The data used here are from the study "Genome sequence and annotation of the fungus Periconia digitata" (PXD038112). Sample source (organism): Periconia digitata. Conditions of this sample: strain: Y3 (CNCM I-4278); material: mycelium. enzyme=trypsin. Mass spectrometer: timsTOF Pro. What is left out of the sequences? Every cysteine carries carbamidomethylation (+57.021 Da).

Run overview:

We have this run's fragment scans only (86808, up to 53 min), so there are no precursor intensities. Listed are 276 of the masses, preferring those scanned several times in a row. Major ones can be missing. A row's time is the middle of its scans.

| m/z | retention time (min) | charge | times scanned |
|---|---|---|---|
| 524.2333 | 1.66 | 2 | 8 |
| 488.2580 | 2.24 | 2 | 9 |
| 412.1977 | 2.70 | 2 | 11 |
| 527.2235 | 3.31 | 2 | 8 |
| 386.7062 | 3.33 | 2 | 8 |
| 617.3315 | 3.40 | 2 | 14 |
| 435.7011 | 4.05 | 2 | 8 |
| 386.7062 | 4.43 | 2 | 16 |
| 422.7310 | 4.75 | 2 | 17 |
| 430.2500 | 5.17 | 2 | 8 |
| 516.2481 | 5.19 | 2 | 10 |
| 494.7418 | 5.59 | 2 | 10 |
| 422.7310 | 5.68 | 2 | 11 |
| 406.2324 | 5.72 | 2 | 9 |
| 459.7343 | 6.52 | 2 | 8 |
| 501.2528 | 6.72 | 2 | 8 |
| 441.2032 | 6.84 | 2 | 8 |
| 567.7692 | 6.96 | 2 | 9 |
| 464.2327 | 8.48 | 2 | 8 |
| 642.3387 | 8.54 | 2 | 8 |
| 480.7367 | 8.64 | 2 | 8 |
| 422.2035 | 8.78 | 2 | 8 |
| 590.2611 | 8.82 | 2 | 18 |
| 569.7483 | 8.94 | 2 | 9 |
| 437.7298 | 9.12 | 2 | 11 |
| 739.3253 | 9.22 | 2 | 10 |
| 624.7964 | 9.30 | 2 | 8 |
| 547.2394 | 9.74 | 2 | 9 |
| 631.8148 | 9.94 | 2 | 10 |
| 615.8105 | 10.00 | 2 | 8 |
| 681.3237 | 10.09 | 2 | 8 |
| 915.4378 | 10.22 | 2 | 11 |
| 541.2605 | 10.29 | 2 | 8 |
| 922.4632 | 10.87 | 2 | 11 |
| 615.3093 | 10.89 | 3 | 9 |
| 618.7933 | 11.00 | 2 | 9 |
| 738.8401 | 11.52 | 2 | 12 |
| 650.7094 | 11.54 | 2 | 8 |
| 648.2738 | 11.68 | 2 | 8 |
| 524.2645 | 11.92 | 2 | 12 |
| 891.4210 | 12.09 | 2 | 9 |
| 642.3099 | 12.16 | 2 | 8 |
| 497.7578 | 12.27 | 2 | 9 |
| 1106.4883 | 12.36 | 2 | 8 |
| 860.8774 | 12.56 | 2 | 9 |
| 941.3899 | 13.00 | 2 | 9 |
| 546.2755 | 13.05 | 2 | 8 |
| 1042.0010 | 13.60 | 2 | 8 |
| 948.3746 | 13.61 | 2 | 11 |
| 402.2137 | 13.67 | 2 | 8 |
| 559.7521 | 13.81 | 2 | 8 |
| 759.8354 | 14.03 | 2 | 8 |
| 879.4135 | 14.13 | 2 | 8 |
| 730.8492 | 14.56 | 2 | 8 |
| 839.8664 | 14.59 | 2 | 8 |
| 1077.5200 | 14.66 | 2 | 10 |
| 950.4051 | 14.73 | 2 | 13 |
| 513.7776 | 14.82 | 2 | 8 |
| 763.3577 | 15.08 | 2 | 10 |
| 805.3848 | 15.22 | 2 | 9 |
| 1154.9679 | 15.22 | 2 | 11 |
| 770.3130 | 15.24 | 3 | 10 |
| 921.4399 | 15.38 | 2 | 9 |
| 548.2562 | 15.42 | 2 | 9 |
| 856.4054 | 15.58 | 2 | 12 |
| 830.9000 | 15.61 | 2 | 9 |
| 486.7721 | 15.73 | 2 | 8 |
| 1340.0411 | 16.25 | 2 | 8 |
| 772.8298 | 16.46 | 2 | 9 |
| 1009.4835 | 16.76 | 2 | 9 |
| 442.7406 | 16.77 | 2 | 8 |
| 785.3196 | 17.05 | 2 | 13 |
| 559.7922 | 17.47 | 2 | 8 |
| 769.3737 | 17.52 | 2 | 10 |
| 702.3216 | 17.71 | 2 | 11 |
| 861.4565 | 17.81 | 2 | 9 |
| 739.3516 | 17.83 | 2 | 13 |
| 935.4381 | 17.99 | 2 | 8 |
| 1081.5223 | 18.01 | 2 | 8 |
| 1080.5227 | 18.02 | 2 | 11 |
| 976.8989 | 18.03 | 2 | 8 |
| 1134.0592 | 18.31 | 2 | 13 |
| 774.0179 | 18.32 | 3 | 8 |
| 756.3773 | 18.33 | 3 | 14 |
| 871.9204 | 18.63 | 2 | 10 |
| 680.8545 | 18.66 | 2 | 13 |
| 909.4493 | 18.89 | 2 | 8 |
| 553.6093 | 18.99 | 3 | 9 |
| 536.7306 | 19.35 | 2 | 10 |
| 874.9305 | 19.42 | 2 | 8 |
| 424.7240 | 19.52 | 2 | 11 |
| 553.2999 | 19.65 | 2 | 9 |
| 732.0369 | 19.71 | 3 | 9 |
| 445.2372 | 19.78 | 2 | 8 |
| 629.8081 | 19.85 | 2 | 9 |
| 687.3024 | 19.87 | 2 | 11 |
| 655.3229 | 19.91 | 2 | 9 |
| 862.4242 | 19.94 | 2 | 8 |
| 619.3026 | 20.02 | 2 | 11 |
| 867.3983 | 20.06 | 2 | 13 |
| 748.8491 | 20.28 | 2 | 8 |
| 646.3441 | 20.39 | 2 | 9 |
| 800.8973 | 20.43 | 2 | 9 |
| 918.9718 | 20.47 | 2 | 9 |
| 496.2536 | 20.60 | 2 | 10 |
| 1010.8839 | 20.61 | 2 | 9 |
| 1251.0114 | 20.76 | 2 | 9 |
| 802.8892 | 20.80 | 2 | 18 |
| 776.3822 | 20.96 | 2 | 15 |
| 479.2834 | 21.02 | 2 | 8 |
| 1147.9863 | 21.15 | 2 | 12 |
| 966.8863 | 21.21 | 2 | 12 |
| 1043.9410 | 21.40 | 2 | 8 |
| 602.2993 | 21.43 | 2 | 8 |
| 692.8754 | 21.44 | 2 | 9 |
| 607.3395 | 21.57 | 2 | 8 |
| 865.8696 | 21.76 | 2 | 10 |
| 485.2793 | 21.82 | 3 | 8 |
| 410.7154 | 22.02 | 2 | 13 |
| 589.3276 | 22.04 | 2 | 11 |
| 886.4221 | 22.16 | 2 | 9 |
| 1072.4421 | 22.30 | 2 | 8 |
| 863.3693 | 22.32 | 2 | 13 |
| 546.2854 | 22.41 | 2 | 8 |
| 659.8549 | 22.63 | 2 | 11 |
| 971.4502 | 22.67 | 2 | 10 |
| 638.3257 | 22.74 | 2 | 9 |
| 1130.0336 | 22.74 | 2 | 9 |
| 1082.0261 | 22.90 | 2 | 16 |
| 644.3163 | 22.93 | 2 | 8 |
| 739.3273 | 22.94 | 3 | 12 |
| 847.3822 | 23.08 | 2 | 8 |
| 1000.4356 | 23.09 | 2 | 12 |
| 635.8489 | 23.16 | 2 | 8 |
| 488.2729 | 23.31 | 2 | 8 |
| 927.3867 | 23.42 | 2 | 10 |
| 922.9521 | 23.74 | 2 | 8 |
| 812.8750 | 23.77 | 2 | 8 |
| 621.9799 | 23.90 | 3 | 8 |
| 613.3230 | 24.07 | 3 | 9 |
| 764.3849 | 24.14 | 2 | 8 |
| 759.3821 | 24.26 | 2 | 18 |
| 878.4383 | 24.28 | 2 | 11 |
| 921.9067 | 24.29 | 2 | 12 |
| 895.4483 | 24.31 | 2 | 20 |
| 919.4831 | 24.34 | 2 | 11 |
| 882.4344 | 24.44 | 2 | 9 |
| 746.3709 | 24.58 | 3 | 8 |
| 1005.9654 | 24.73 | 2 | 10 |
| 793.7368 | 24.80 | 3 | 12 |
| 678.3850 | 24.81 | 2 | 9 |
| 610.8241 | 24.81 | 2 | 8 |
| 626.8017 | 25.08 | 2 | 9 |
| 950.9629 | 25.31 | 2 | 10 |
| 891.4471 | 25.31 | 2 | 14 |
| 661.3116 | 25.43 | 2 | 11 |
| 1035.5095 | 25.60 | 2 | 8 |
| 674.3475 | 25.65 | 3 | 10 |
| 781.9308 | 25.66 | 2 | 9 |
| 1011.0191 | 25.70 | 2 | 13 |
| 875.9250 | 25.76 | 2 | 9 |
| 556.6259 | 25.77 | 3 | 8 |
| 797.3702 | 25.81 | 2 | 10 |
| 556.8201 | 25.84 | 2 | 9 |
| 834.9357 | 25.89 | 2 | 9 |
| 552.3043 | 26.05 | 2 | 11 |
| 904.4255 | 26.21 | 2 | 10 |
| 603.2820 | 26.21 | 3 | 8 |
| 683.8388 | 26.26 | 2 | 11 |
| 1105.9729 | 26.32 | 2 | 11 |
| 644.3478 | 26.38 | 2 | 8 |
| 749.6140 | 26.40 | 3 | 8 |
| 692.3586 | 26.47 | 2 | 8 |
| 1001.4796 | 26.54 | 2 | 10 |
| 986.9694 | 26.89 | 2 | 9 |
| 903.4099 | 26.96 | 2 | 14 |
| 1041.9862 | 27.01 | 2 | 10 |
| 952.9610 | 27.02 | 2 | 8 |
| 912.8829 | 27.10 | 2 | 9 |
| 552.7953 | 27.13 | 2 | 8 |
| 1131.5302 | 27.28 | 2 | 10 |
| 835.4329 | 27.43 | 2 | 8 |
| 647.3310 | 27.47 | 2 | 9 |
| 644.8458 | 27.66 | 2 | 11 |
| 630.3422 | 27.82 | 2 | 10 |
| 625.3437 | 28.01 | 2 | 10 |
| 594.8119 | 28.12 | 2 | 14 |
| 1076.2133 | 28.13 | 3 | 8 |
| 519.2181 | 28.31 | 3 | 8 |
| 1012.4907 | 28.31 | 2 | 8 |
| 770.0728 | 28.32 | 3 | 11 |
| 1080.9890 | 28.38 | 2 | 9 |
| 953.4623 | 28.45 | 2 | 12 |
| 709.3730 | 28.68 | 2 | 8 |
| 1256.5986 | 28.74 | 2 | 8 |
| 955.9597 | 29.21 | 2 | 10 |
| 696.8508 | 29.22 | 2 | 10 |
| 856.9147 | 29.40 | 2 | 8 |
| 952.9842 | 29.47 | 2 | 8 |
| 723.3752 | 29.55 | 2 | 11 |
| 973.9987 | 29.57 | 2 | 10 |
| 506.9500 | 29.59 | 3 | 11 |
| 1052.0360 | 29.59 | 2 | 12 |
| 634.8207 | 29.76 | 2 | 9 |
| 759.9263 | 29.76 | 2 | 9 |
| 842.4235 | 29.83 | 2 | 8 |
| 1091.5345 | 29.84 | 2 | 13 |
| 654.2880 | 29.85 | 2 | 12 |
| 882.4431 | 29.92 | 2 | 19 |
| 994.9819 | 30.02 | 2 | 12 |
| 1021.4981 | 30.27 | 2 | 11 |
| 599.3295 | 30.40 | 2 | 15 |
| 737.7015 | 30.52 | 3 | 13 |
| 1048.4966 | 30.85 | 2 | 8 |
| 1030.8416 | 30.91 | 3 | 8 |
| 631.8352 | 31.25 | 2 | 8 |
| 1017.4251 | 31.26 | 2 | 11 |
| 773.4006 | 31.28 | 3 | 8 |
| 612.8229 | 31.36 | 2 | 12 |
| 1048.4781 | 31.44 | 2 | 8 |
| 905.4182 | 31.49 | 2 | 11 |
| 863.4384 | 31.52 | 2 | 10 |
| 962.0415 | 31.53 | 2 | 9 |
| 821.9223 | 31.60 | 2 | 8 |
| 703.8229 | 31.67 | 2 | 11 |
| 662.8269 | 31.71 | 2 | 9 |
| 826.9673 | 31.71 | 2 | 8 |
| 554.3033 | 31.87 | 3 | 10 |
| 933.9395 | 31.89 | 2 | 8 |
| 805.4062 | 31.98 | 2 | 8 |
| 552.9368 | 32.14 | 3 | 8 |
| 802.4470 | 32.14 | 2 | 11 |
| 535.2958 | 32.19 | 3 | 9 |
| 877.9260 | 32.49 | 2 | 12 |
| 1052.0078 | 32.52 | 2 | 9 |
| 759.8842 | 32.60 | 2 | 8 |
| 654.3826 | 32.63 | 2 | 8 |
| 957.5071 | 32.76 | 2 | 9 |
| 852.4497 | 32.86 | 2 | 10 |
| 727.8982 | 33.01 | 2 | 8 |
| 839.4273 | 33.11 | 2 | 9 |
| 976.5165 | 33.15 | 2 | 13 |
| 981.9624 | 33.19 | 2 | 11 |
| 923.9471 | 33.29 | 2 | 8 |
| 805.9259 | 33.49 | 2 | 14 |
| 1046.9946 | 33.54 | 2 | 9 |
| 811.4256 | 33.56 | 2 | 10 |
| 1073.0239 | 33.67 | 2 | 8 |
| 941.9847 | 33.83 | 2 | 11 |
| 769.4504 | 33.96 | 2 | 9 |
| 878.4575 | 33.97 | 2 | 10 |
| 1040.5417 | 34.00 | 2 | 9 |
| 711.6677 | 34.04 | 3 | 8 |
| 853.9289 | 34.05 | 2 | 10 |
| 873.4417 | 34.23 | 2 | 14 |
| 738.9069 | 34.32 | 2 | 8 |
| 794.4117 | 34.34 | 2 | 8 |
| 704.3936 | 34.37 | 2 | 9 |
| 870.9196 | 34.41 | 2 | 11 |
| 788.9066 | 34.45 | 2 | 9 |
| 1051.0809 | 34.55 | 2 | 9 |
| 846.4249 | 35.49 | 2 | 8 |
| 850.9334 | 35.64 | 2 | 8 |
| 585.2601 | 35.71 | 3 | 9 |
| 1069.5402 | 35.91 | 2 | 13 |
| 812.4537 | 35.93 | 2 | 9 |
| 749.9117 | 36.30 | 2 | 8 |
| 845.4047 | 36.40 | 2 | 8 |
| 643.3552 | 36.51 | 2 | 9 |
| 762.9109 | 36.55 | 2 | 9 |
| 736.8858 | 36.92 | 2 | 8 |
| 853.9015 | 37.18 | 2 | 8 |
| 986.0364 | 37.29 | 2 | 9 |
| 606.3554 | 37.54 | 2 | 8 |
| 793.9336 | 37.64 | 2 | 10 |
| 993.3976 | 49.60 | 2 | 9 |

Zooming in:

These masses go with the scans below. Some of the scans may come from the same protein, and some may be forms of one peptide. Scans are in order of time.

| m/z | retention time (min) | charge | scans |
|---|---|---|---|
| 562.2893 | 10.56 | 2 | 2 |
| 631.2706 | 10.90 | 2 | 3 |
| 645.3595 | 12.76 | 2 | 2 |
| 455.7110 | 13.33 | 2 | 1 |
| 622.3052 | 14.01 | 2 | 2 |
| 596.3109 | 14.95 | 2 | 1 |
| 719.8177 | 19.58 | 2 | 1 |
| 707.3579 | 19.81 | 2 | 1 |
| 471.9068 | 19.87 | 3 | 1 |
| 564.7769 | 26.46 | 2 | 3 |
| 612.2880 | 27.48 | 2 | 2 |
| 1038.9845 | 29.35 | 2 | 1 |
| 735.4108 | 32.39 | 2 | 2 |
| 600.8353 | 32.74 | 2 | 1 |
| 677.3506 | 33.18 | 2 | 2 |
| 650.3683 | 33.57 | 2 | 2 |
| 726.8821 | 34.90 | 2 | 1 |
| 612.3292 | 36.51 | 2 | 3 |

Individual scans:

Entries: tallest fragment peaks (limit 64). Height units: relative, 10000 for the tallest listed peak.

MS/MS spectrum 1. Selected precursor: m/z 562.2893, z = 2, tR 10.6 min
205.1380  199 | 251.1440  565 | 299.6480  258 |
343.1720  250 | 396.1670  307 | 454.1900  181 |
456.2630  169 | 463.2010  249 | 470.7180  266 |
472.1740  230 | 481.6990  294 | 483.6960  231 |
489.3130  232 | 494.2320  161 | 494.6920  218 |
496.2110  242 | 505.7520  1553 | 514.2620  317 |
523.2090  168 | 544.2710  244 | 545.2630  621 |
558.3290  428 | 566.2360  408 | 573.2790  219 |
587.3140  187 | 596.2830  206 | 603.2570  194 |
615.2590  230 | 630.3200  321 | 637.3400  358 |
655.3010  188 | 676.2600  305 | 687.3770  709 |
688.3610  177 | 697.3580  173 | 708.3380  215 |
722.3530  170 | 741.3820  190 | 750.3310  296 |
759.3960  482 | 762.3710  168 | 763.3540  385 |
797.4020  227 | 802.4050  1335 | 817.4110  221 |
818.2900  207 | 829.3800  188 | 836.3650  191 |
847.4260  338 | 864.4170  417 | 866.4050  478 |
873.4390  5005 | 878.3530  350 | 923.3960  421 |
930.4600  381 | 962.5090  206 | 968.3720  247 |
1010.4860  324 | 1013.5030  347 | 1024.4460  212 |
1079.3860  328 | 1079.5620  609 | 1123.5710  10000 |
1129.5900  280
Possible identities:
1) LHADEAALQR | very high
Labelled peaks: y9++ = 505.7520; y5+ = 558.3290; y6+ = 687.3770; b7+ = 708.3380; y7+ = 802.4050; y8+ = 873.4390; y9+ = 1010.4860

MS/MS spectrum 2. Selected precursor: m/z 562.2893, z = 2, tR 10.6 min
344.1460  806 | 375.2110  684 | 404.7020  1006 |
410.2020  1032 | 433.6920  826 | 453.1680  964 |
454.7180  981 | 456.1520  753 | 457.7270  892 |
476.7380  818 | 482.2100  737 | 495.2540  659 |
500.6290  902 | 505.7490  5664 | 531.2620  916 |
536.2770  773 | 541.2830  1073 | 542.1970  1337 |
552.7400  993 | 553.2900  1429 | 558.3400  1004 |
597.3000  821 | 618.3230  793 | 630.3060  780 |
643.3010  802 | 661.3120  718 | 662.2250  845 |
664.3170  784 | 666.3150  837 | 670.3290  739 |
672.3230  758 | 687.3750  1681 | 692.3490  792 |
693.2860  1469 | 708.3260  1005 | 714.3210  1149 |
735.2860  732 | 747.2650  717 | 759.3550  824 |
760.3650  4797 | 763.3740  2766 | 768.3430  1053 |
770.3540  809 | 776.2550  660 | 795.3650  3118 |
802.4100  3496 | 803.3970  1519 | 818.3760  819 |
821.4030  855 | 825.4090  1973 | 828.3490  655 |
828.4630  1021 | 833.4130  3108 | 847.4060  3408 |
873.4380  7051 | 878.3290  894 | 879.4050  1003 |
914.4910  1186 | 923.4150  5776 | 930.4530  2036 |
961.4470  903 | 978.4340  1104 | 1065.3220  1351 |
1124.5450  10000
Same precursor as scan 1 and at about the same time. Recurring here: scan 1's b7+, y5+, y6+, y7+, y8+ and y9++.
Possible identities:
1) LHADEAALQR | very high
Labelled peaks: int. HADE = 453.1680; y9++ = 505.7490; prec-H2O++ = 553.2900; y5+ = 558.3400; y6+ = 687.3750; b7+ = 708.3260; y7+ = 802.4100; b8-H2O+ = 803.3970; b8+ = 821.4030; y8+ = 873.4380

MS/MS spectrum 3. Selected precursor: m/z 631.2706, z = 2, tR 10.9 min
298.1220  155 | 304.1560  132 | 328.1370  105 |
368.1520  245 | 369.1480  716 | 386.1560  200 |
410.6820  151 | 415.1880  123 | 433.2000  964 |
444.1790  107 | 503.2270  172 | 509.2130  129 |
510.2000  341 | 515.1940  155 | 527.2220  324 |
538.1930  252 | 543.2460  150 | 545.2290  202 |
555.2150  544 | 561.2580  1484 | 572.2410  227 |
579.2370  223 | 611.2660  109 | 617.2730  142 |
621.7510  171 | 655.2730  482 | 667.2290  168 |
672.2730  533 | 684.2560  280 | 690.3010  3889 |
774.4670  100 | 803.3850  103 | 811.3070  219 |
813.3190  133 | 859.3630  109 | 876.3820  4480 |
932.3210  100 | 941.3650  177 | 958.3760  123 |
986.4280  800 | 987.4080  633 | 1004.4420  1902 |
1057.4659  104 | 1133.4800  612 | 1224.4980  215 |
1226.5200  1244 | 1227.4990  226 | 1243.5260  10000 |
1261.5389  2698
Possible identities:
1) QEQWEQEER | very high
Labelled peaks: y2+ = 304.1560; b3-H2O+ = 368.1520; y3-H2O+ = 415.1880; y3+ = 433.2000; y4-H2O+ = 543.2460; b4-NH3+ = 555.2150; y4+ = 561.2580; b4+ = 572.2410; b5-NH3+ = 684.2560; y5+ = 690.3010; y6-NH3+ = 859.3630; y6+ = 876.3820; b7-NH3+ = 941.3650; b7+ = 958.3760; y7-H2O+ = 986.4280; y7-NH3+ = 987.4080; y7+ = 1004.4420; y8+ = 1133.4800; prec+ = 1261.5389

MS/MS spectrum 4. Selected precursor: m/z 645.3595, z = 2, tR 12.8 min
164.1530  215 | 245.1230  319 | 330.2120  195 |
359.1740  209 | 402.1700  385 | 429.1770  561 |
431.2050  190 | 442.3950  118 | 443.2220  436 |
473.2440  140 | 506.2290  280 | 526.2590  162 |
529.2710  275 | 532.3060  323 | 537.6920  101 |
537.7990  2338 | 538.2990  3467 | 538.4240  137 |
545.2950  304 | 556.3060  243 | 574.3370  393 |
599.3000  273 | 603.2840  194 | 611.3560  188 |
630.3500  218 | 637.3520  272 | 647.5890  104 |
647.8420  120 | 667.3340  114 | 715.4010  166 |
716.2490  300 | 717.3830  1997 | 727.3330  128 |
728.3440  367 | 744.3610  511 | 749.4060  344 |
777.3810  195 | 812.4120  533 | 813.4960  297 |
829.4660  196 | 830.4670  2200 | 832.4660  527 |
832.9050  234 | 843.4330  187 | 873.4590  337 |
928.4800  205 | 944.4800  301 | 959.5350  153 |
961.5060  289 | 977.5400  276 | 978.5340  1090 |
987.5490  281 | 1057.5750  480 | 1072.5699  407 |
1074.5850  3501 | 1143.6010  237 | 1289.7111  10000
Possible identities:
1) SKPFIANNSLAK | very high
Labelled peaks: b4-NH3+ = 443.2220; y5+ = 532.3060; y10++ = 537.7990; b5-NH3+ = 556.3060; y7+ = 717.3830; y8+ = 830.4670; y9+ = 977.5400; b10+ = 1072.5699; y10+ = 1074.5850; b11+ = 1143.6010; prec+ = 1289.7111

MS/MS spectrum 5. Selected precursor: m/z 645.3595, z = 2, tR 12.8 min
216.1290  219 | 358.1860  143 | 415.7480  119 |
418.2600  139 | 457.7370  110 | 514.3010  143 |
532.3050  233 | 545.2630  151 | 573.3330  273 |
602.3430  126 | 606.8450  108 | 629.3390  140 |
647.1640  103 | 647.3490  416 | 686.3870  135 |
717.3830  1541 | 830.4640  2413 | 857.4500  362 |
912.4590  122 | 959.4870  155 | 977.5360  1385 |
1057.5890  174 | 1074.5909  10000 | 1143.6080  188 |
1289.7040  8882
The same precursor as scan 4 and at about the same time. Recurring here: that scan's b11+, y5+, y7+, y8+, y9+ and y10+.
Possible identities:
1) SKPFIANNSLAK | very high
Labelled peaks: b2+ = 216.1290; y4+ = 418.2600; y5-H2O+ = 514.3010; y5+ = 532.3050; b5+ = 573.3330; y7+ = 717.3830; y8+ = 830.4640; b9+ = 959.4870; y9+ = 977.5360; y10+ = 1074.5909; b11+ = 1143.6080; prec+ = 1289.7040

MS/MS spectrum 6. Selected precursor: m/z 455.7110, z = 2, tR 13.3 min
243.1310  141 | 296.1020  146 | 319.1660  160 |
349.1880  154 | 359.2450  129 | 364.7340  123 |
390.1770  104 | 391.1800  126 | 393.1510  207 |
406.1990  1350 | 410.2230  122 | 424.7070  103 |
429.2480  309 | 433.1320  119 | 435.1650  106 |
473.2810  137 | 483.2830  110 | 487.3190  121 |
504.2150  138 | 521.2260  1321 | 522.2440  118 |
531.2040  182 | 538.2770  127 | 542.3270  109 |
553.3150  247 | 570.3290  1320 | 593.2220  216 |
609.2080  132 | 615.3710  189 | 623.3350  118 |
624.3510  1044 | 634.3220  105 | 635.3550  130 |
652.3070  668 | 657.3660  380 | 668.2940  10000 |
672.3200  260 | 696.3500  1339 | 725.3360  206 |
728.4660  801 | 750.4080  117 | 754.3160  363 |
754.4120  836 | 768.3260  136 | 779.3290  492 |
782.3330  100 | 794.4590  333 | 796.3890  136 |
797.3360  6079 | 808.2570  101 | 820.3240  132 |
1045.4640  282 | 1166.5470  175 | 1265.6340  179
Possible identities: no reliable match

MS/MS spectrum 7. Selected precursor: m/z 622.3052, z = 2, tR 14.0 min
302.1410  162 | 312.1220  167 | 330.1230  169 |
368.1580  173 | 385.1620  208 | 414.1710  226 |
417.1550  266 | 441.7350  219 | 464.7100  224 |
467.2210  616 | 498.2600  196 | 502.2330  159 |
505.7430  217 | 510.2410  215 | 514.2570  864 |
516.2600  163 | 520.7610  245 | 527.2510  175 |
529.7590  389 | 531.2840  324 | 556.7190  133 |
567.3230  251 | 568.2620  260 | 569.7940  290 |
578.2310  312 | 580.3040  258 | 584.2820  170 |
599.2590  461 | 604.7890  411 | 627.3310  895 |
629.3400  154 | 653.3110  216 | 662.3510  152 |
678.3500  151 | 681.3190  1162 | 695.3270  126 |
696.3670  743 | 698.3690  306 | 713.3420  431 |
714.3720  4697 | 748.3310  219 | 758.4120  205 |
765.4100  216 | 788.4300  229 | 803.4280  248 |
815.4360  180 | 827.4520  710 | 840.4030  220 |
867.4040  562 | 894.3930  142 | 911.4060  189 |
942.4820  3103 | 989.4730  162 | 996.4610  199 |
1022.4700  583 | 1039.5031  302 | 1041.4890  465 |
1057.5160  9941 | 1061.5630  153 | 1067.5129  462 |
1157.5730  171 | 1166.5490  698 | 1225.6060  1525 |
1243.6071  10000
Possible identities:
1) SVDDLSLHETK | very high
Labelled peaks: b4+ = 417.1550; int. SLHE = 467.2210; y4+ = 514.2570; y10-H2O++ = 569.7940; b6-H2O+ = 599.2590; y5+ = 627.3310; y6-H2O+ = 696.3670; y6+ = 714.3720; y7+ = 827.4520; b8+ = 867.4040; y8+ = 942.4820; b9+ = 996.4610; y9-H2O+ = 1039.5031; y9+ = 1057.5160; prec+ = 1243.6071

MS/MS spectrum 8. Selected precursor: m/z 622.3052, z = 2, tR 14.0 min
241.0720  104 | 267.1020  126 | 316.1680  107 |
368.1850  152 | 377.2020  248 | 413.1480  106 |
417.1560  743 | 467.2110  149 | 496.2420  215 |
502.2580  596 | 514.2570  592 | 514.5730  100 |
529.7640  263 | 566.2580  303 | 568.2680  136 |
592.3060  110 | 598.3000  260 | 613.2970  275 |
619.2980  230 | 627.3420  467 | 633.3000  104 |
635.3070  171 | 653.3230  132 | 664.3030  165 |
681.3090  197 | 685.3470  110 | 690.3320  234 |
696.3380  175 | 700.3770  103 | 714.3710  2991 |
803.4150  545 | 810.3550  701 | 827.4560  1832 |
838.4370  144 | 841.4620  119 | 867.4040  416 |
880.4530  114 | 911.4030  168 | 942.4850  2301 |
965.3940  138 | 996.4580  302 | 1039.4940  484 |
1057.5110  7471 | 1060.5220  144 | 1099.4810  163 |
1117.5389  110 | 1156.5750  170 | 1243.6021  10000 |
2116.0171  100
Same precursor as scan 7 and at about the same time. Recurring here: scan 7's b8+, b9+, y4+, y5+, y6+, y7+, y8+ and y9+.
Possible identities:
1) SVDDLSLHETK | very high
Labelled peaks: y3+ = 377.2020; b4+ = 417.1560; y4-H2O+ = 496.2420; y4+ = 514.2570; prec-H2O++ = 613.2970; y5+ = 627.3420; y6+ = 714.3710; y7+ = 827.4560; b8+ = 867.4040; y8+ = 942.4850; b9+ = 996.4580; y9-H2O+ = 1039.4940; y9+ = 1057.5110; y10+ = 1156.5750; prec+ = 1243.6021

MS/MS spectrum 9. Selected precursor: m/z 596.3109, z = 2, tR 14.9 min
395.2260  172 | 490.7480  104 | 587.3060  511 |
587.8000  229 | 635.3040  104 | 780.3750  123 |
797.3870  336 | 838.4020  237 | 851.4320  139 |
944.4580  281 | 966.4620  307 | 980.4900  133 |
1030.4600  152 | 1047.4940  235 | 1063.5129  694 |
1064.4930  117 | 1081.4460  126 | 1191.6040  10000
Possible identities:
1) KPQWEQFTK | very high
Labelled peaks: y3+ = 395.2260; prec-H2O++ = 587.3060; prec-NH3++ = 587.8000; y5-NH3+ = 635.3040; b6+ = 797.3870; y6+ = 838.4020; b7+ = 944.4580; y7+ = 966.4620; y8+ = 1063.5129; prec+ = 1191.6040

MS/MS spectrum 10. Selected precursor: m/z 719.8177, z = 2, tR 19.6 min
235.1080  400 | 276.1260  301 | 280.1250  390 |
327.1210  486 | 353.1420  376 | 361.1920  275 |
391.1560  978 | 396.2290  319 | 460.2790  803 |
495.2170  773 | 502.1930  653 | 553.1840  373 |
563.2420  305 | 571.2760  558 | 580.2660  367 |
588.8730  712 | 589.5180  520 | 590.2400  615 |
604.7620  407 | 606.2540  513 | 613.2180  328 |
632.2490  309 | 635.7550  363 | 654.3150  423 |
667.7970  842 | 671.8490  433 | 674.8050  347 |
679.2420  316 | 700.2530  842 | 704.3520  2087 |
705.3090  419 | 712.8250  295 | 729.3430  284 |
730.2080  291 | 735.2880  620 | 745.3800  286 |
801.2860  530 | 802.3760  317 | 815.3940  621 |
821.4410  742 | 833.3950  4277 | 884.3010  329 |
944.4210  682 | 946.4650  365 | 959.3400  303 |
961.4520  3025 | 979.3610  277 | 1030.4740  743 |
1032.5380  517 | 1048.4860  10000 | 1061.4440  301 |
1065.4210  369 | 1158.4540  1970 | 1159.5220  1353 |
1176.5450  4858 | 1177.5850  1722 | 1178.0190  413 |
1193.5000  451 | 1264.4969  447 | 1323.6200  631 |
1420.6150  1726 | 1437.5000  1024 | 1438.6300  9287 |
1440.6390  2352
Possible identities:
1) DFQSQEDETLAR | very high
Labelled peaks: a2+ = 235.1080; b3+ = 391.1560; y4+ = 460.2790; y10-NH3++ = 580.2660; b5+ = 606.2540; y6+ = 704.3520; b6+ = 735.2880; y7-H2O+ = 815.3940; y7+ = 833.3950; y8-NH3+ = 944.4210; y8+ = 961.4520; b8+ = 979.3610; y9-H2O+ = 1030.4740; y9+ = 1048.4860; y10-NH3+ = 1159.5220; y10+ = 1176.5450; b10+ = 1193.5000; y11+ = 1323.6200; prec+ = 1438.6300

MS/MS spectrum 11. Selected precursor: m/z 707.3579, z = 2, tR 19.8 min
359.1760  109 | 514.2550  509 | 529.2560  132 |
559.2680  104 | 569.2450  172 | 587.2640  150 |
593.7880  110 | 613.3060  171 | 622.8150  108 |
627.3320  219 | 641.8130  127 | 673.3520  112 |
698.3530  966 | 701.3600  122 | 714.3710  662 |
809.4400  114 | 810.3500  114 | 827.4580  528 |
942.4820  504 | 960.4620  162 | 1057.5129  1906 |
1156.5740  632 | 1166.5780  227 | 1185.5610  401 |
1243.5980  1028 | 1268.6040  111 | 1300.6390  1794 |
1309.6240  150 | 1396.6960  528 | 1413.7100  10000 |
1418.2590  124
Against scan 7, this peptide measures about 170.11 Da heavier. The peaks in common include scan 7's y4+, y5+, y6+, y7+, y8+ and y9+. Moved by the same mass: that scan's b4+ to 587.2640 (b6+ here), b9+ to 1166.5780 (b11+ here).
Possible identities:
1) IGSVDDLSLHETK | very high
Labelled peaks: y4+ = 514.2550; y9++ = 529.2560; a6+ = 559.2680; b6-H2O+ = 569.2450; b6+ = 587.2640; y11-H2O++ = 613.3060; y5+ = 627.3320; y12-H2O++ = 641.8130; prec-H2O++ = 698.3530; y6+ = 714.3710; y7-H2O+ = 809.4400; y7+ = 827.4580; y8+ = 942.4820; y9+ = 1057.5129; y10+ = 1156.5740; b11+ = 1166.5780; y11+ = 1243.5980; y12+ = 1300.6390; prec+ = 1413.7100

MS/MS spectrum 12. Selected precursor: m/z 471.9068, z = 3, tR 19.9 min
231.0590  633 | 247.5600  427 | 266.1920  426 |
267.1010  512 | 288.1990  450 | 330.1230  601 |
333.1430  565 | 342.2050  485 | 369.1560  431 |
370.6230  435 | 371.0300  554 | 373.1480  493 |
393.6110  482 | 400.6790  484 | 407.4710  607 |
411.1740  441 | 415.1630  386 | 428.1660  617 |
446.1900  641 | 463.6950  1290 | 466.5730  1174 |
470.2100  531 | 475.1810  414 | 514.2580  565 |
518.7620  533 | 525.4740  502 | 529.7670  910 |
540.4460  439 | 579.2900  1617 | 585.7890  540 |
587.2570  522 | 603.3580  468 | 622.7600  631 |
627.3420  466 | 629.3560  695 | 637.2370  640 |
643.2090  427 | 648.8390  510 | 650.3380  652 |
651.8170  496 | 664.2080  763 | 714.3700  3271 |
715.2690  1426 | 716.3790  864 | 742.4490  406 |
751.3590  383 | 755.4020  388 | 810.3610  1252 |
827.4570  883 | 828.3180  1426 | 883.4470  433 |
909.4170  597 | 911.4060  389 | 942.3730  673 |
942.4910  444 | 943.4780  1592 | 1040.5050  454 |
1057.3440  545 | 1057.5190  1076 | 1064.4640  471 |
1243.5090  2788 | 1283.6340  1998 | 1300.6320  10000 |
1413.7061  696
The same neutral mass as scan 11, at another charge and at about the same time. The peaks in common include scan 11's b6+, y4+, y5+, y6+, y7+, y8+, y9+ and y12+.
Possible identities:
1) IGSVDDLSLHETK | very high
Labelled peaks: y4+ = 514.2580; b6+ = 587.2570; y5+ = 627.3420; y6+ = 714.3700; y7+ = 827.4570; y8+ = 942.4910; y9-NH3+ = 1040.5050; y9+ = 1057.5190; y12+ = 1300.6320; prec+ = 1413.7061

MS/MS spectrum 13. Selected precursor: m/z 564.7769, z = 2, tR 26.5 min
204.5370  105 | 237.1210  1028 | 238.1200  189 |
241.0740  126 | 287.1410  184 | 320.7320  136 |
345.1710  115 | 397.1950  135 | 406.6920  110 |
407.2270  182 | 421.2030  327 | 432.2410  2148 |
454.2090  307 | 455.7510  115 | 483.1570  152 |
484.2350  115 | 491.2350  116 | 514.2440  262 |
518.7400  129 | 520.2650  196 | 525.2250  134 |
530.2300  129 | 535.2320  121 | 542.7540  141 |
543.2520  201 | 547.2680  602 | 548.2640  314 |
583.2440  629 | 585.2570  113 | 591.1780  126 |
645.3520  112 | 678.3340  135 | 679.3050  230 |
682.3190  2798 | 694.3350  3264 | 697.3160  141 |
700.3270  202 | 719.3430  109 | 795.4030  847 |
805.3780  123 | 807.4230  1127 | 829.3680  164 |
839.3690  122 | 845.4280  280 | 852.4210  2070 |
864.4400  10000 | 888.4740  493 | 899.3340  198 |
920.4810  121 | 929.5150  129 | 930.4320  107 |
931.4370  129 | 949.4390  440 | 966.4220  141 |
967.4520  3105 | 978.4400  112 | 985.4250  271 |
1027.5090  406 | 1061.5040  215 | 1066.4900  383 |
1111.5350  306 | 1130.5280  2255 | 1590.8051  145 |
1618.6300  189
Possible identities:
1) TYGLFDPSTK | very high
Labelled peaks: a2+ = 237.1210; y4+ = 432.2410; y5+ = 547.2680; b6-H2O+ = 679.3050; y6+ = 694.3350; b6+ = 697.3160; y7+ = 807.4230; y8+ = 864.4400; y9+ = 1027.5090
Likely co-fragmented peptide: YDGIVECFK, charge 2, m/z 565.76; its peaks: y3+ = 454.2090; b5+ = 548.2640; y5+ = 682.3190; y6+ = 795.4030; y7+ = 852.4210; y8+ = 967.4520

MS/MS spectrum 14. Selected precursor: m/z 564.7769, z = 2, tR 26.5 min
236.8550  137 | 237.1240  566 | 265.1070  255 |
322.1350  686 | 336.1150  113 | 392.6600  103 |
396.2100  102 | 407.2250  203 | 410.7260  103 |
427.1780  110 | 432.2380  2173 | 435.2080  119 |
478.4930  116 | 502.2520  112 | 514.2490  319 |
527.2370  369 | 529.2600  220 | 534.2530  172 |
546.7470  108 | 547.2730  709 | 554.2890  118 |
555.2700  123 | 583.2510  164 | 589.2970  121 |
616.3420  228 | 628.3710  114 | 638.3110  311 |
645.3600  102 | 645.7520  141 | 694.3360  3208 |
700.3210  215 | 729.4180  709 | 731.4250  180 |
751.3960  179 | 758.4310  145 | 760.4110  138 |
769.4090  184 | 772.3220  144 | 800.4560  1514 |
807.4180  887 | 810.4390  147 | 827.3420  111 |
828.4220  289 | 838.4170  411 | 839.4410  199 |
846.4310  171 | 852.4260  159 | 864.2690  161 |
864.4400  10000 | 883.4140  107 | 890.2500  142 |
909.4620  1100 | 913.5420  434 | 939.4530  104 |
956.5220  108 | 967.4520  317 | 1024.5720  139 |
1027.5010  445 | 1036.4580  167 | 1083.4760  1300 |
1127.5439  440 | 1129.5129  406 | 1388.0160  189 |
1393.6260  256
The same precursor as scan 13 and at about the same time. Shared peaks include that scan's y4+, y5+, y6+, y7+, y8+ and y9+.
Possible identities:
1) TYGLFDPSTK | very high
Labelled peaks: a2+ = 237.1240; b3+ = 322.1350; y4+ = 432.2380; y9++ = 514.2490; y5-H2O+ = 529.2600; y5+ = 547.2730; y6+ = 694.3360; y7+ = 807.4180; y8-H2O+ = 846.4310; y8+ = 864.4400; y9+ = 1027.5010
Likely co-fragmented peptide: YDGIVECFK, charge 2, m/z 565.76; its peaks: b3+ = 336.1150; y4+ = 583.2510; y7+ = 852.4260; y8+ = 967.4520

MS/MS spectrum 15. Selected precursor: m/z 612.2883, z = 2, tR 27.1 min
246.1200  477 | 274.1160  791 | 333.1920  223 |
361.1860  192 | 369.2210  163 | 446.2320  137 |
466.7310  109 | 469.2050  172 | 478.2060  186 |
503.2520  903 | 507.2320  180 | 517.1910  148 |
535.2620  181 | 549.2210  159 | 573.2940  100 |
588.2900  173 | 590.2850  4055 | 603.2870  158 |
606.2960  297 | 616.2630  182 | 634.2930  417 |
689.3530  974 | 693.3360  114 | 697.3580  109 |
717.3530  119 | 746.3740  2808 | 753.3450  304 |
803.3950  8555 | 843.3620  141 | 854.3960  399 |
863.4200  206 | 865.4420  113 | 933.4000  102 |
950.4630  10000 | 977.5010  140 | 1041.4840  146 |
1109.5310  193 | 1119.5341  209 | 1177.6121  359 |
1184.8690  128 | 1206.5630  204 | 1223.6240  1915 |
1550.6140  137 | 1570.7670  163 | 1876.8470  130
Possible identities:
1) SWFGGVSGGDVR | very high
Labelled peaks: a2+ = 246.1200; b2+ = 274.1160; int. FGGV = 361.1860; y4+ = 446.2320; y10-H2O++ = 466.7310; b4+ = 478.2060; y5+ = 503.2520; y6+ = 590.2850; prec-H2O++ = 603.2870; a6+ = 606.2960; b6+ = 634.2930; y7+ = 689.3530; y8+ = 746.3740; y9+ = 803.3950; y10+ = 950.4630

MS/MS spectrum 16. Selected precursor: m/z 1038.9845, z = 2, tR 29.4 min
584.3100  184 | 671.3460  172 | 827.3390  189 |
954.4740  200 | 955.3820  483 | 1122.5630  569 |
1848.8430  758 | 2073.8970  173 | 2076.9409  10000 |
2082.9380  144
Possible identities:
1) NNPGEEWQPAPWSPSGPAR | high
Labelled peaks: y6+ = 584.3100; y7+ = 671.3460; b7+ = 827.3390; y9+ = 954.4740; b8+ = 955.3820; y11+ = 1122.5630; y17+ = 1848.8430; prec+ = 2076.9409

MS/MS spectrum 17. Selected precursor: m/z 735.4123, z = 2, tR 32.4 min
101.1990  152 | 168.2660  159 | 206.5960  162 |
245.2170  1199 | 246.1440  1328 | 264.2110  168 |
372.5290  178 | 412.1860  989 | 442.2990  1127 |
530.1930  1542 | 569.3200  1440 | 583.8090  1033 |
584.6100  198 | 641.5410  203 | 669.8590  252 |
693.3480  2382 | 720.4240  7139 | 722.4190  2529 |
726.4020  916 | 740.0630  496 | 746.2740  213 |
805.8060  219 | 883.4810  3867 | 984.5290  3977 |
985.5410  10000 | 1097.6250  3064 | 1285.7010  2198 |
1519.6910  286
Possible identities:
1) LATSITYPYITVK | high
Labelled peaks: y4-H2O+ = 442.2990; b6-H2O+ = 569.3200; y12-H2O++ = 669.8590; y6+ = 720.4240; prec-H2O++ = 726.4020; y7+ = 883.4810; y8+ = 984.5290; y9+ = 1097.6250; y11+ = 1285.7010

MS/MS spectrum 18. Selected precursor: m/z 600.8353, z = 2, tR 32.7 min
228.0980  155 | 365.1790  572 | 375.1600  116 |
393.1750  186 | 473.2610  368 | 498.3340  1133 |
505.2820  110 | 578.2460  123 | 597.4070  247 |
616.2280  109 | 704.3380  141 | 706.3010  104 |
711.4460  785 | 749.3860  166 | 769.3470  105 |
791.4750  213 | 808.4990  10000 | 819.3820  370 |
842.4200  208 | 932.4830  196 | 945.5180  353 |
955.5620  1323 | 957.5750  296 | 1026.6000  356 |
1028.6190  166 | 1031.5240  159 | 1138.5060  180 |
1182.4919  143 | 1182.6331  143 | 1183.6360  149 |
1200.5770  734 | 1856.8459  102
Possible identities:
1) SSAFPNVPILR | very high
Labelled peaks: b3-H2O+ = 228.0980; a4+ = 365.1790; b4-H2O+ = 375.1600; b4+ = 393.1750; y4+ = 498.3340; y5+ = 597.4070; y6+ = 711.4460; y7-NH3+ = 791.4750; y7+ = 808.4990; y8+ = 955.5620; y9+ = 1026.6000

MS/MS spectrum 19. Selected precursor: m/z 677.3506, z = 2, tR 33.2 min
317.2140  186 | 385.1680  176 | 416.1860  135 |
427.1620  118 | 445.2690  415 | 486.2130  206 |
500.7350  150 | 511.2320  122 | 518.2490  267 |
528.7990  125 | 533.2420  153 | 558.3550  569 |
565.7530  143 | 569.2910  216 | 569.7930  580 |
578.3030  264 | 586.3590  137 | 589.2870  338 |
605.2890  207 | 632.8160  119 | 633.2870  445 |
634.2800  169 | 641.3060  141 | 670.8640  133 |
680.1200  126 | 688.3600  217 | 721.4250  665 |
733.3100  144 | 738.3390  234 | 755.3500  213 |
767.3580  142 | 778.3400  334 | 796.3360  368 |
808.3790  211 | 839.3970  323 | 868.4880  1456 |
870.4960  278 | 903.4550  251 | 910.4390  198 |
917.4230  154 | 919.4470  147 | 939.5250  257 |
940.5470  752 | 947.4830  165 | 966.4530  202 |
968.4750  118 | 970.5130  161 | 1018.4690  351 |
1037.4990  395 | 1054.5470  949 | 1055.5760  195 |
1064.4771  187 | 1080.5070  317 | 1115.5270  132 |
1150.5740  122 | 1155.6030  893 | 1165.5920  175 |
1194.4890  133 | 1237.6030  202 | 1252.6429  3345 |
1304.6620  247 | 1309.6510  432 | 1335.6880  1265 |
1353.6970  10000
Possible identities:
1) TPTDAFYLGALGK | very high
Labelled peaks: y3+ = 317.2140; int. PTDA = 385.1680; y5+ = 445.2690; b5+ = 486.2130; y6+ = 558.3550; y11-H2O++ = 569.2910; y11-NH3++ = 569.7930; y11++ = 578.3030; a6+ = 605.2890; b6+ = 633.2870; y7+ = 721.4250; b7-H2O+ = 778.3400; b7+ = 796.3360; y8+ = 868.4880; y9+ = 939.5250; b9+ = 966.4530; b10+ = 1037.4990; y10+ = 1054.5470; b11+ = 1150.5740; y11+ = 1155.6030; y12+ = 1252.6429; prec+ = 1353.6970

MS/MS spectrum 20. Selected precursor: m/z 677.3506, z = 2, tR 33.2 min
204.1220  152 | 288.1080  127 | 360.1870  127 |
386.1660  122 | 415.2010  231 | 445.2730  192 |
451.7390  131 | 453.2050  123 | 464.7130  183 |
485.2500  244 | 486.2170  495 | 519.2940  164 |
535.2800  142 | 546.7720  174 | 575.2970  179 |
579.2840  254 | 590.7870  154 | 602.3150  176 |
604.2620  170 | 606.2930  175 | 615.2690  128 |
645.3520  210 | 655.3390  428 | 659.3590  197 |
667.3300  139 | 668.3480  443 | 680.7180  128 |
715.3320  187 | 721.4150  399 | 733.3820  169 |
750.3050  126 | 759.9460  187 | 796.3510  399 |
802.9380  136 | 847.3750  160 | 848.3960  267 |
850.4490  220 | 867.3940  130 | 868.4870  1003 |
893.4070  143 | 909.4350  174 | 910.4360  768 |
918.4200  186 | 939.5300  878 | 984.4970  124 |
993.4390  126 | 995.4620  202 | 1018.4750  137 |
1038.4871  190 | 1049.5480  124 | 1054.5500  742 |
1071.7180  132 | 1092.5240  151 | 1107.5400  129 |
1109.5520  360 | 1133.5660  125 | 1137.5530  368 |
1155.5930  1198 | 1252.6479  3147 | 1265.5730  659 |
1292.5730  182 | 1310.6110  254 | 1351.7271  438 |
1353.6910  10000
The same precursor as scan 19 and at about the same time. Shared peaks include that scan's b7+, y5+, y7+, y8+, y9+, y10+, y11+ and y12+.
Possible identities:
1) TPTDAFYLGALGK | very high
Labelled peaks: y5+ = 445.2730; b5+ = 486.2170; b6-H2O+ = 615.2690; prec-H2O++ = 668.3480; y7+ = 721.4150; b7+ = 796.3510; y8+ = 868.4870; b8+ = 909.4350; y9+ = 939.5300; y10+ = 1054.5500; y11+ = 1155.5930; y12+ = 1252.6479; prec+ = 1353.6910

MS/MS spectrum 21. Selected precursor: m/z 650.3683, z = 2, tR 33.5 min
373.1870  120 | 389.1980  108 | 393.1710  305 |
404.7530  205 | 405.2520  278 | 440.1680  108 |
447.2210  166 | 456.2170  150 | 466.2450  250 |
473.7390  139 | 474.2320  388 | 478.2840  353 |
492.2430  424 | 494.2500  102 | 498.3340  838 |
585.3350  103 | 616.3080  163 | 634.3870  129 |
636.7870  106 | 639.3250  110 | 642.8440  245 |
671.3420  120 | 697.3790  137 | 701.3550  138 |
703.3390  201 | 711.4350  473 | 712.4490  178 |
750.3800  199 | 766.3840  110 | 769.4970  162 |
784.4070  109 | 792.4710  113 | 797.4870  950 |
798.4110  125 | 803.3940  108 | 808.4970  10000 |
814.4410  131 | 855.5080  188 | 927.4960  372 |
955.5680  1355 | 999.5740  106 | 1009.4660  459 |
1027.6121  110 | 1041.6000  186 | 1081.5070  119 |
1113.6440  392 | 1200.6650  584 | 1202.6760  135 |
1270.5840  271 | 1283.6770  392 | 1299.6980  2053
Relative to scan 18, the neutral mass is about 99.07 Da heavier. The peaks in common include that scan's y4+, y7+ and y8+. Shifted by that mass: that scan's b4+ to 492.2430 (b5+ here).
Possible identities:
1) VSSAFPNVPILR | very high
Labelled peaks: int. SSAF = 393.1710; y7++ = 404.7530; b5-H2O+ = 474.2320; y8++ = 478.2840; b5+ = 492.2430; y4+ = 498.3340; int. PNVPIL = 634.3870; b7+ = 703.3390; y7+ = 808.4970; y8+ = 955.5680; y10+ = 1113.6440; y11+ = 1200.6650

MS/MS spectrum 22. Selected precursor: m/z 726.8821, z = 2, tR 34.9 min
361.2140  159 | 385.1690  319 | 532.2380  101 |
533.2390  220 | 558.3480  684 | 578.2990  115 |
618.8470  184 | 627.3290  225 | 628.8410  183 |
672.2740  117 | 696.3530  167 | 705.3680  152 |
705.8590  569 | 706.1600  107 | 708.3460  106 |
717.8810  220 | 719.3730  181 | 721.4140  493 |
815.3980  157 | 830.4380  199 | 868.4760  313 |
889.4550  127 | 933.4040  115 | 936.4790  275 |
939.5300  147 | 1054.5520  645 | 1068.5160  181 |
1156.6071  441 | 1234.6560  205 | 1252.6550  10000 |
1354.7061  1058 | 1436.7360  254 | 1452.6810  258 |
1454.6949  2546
Against scan 19, the neutral mass is about 99.06 Da heavier. Recurring here: that scan's y7+, y8+, y9+, y10+, y11++ and y12+.
Possible identities:
1) VTPTDAFYLGALGK | high
Labelled peaks: y7++ = 361.2140; int. PTDA = 385.1690; int. PTDAF = 532.2380; y11++ = 578.2990; prec-H2O++ = 717.8810; y7+ = 721.4140; y8+ = 868.4760; y9+ = 939.5300; y10+ = 1054.5520; y12-H2O+ = 1234.6560; y12+ = 1252.6550

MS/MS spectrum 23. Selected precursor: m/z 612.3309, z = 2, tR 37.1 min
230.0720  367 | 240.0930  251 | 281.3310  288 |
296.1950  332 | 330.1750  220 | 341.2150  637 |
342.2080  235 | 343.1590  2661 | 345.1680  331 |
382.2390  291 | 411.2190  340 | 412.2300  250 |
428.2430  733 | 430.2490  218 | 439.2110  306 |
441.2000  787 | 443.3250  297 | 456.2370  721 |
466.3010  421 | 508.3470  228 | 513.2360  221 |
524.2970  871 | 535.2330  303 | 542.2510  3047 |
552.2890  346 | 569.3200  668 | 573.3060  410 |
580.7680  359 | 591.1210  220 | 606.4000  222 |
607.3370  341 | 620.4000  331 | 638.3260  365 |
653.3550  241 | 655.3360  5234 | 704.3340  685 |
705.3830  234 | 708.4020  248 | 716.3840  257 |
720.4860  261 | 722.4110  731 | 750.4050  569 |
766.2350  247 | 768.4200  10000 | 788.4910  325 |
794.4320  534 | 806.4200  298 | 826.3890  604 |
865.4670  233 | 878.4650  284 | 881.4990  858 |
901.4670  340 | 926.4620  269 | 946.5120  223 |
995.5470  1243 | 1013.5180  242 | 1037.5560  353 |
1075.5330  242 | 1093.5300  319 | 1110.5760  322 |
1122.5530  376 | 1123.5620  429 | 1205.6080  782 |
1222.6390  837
Possible identities: none found

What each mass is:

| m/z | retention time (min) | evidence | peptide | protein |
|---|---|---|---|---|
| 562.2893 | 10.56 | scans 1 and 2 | LHADEAALQR | Uncharacterized protein (A0A9W4UIS1) |
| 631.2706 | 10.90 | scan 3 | QEQWEQEER | EF-hand domain-containing protein (A0A9W4XKV5) |
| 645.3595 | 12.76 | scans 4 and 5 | SKPFIANNSLAK | CENP-V/GFA domain-containing protein (A0A9W4XLF9) |
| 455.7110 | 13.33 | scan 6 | unknown | - |
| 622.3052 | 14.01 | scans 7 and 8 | SVDDLSLHETK | CENP-V/GFA domain-containing protein (A0A9W4XLF9) |
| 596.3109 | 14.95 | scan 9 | KPQWEQFTK | CENP-V/GFA domain-containing protein (A0A9W4XLF9) |
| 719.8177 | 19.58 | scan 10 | DFQSQEDETLAR | Uncharacterized protein (A0A9W4UIS1) |
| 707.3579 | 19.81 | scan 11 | IGSVDDLSLHETK | CENP-V/GFA domain-containing protein (A0A9W4XLF9) |
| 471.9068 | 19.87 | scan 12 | IGSVDDLSLHETK | CENP-V/GFA domain-containing protein (A0A9W4XLF9) |
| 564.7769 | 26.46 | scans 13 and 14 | TYGLFDPSTK | EF-hand domain-containing protein (A0A9W4XKV5) |
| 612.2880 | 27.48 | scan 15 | SWFGGVSGGDVR | CENP-V/GFA domain-containing protein (A0A9W4XLF9) |
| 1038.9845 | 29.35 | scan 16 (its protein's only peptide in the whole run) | NNPGEEWQPAPWSPSGPAR | NADH dehydrogenase [ubiquinone] 1 alpha subcomplex subunit (A0A9W4U8C6) (rests on one peptide) |
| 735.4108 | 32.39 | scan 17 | LATSITYPYITVK | Uncharacterized protein (A0A9W4XGH9) |
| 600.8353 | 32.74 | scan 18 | SSAFPNVPILR | CENP-V/GFA domain-containing protein (A0A9W4XLF9) |
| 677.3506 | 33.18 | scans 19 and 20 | TPTDAFYLGALGK | Uncharacterized protein (A0A9W4XGH9) |
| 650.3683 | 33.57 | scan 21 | VSSAFPNVPILR | CENP-V/GFA domain-containing protein (A0A9W4XLF9) |
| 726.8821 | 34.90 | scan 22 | VTPTDAFYLGALGK | Uncharacterized protein (A0A9W4XGH9) |
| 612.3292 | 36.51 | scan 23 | unknown | - |

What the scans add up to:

- Scans 1, 2 and 10: 2 peptides of Uncharacterized protein (PDIGIT_LOCUS8129, A0A9W4UIS1). These scans cover residues 64-73 and 107-118 of its 408 residues.
- Scans 3, 13 and 14: 2 peptides of EF-hand domain-containing protein (PDIGIT_LOCUS1829, A0A9W4XKV5). These scans cover residues 79-88 and 184-192 of its 207 residues.
- Scans 4, 5, 7, 8, 9, 11, 12, 15, 18 and 21: 7 peptides of CENP-V/GFA domain-containing protein (PDIGIT_LOCUS9415, A0A9W4XLF9). These scans cover residues 11-22, 121-145, 147-155 and 159-170 of its 184 residues.
- Scans 17, 19, 20 and 22: 3 peptides of Uncharacterized protein (PDIGIT_LOCUS4074, A0A9W4XGH9). These scans cover residues 232-245 and 247-259 of its 333 residues.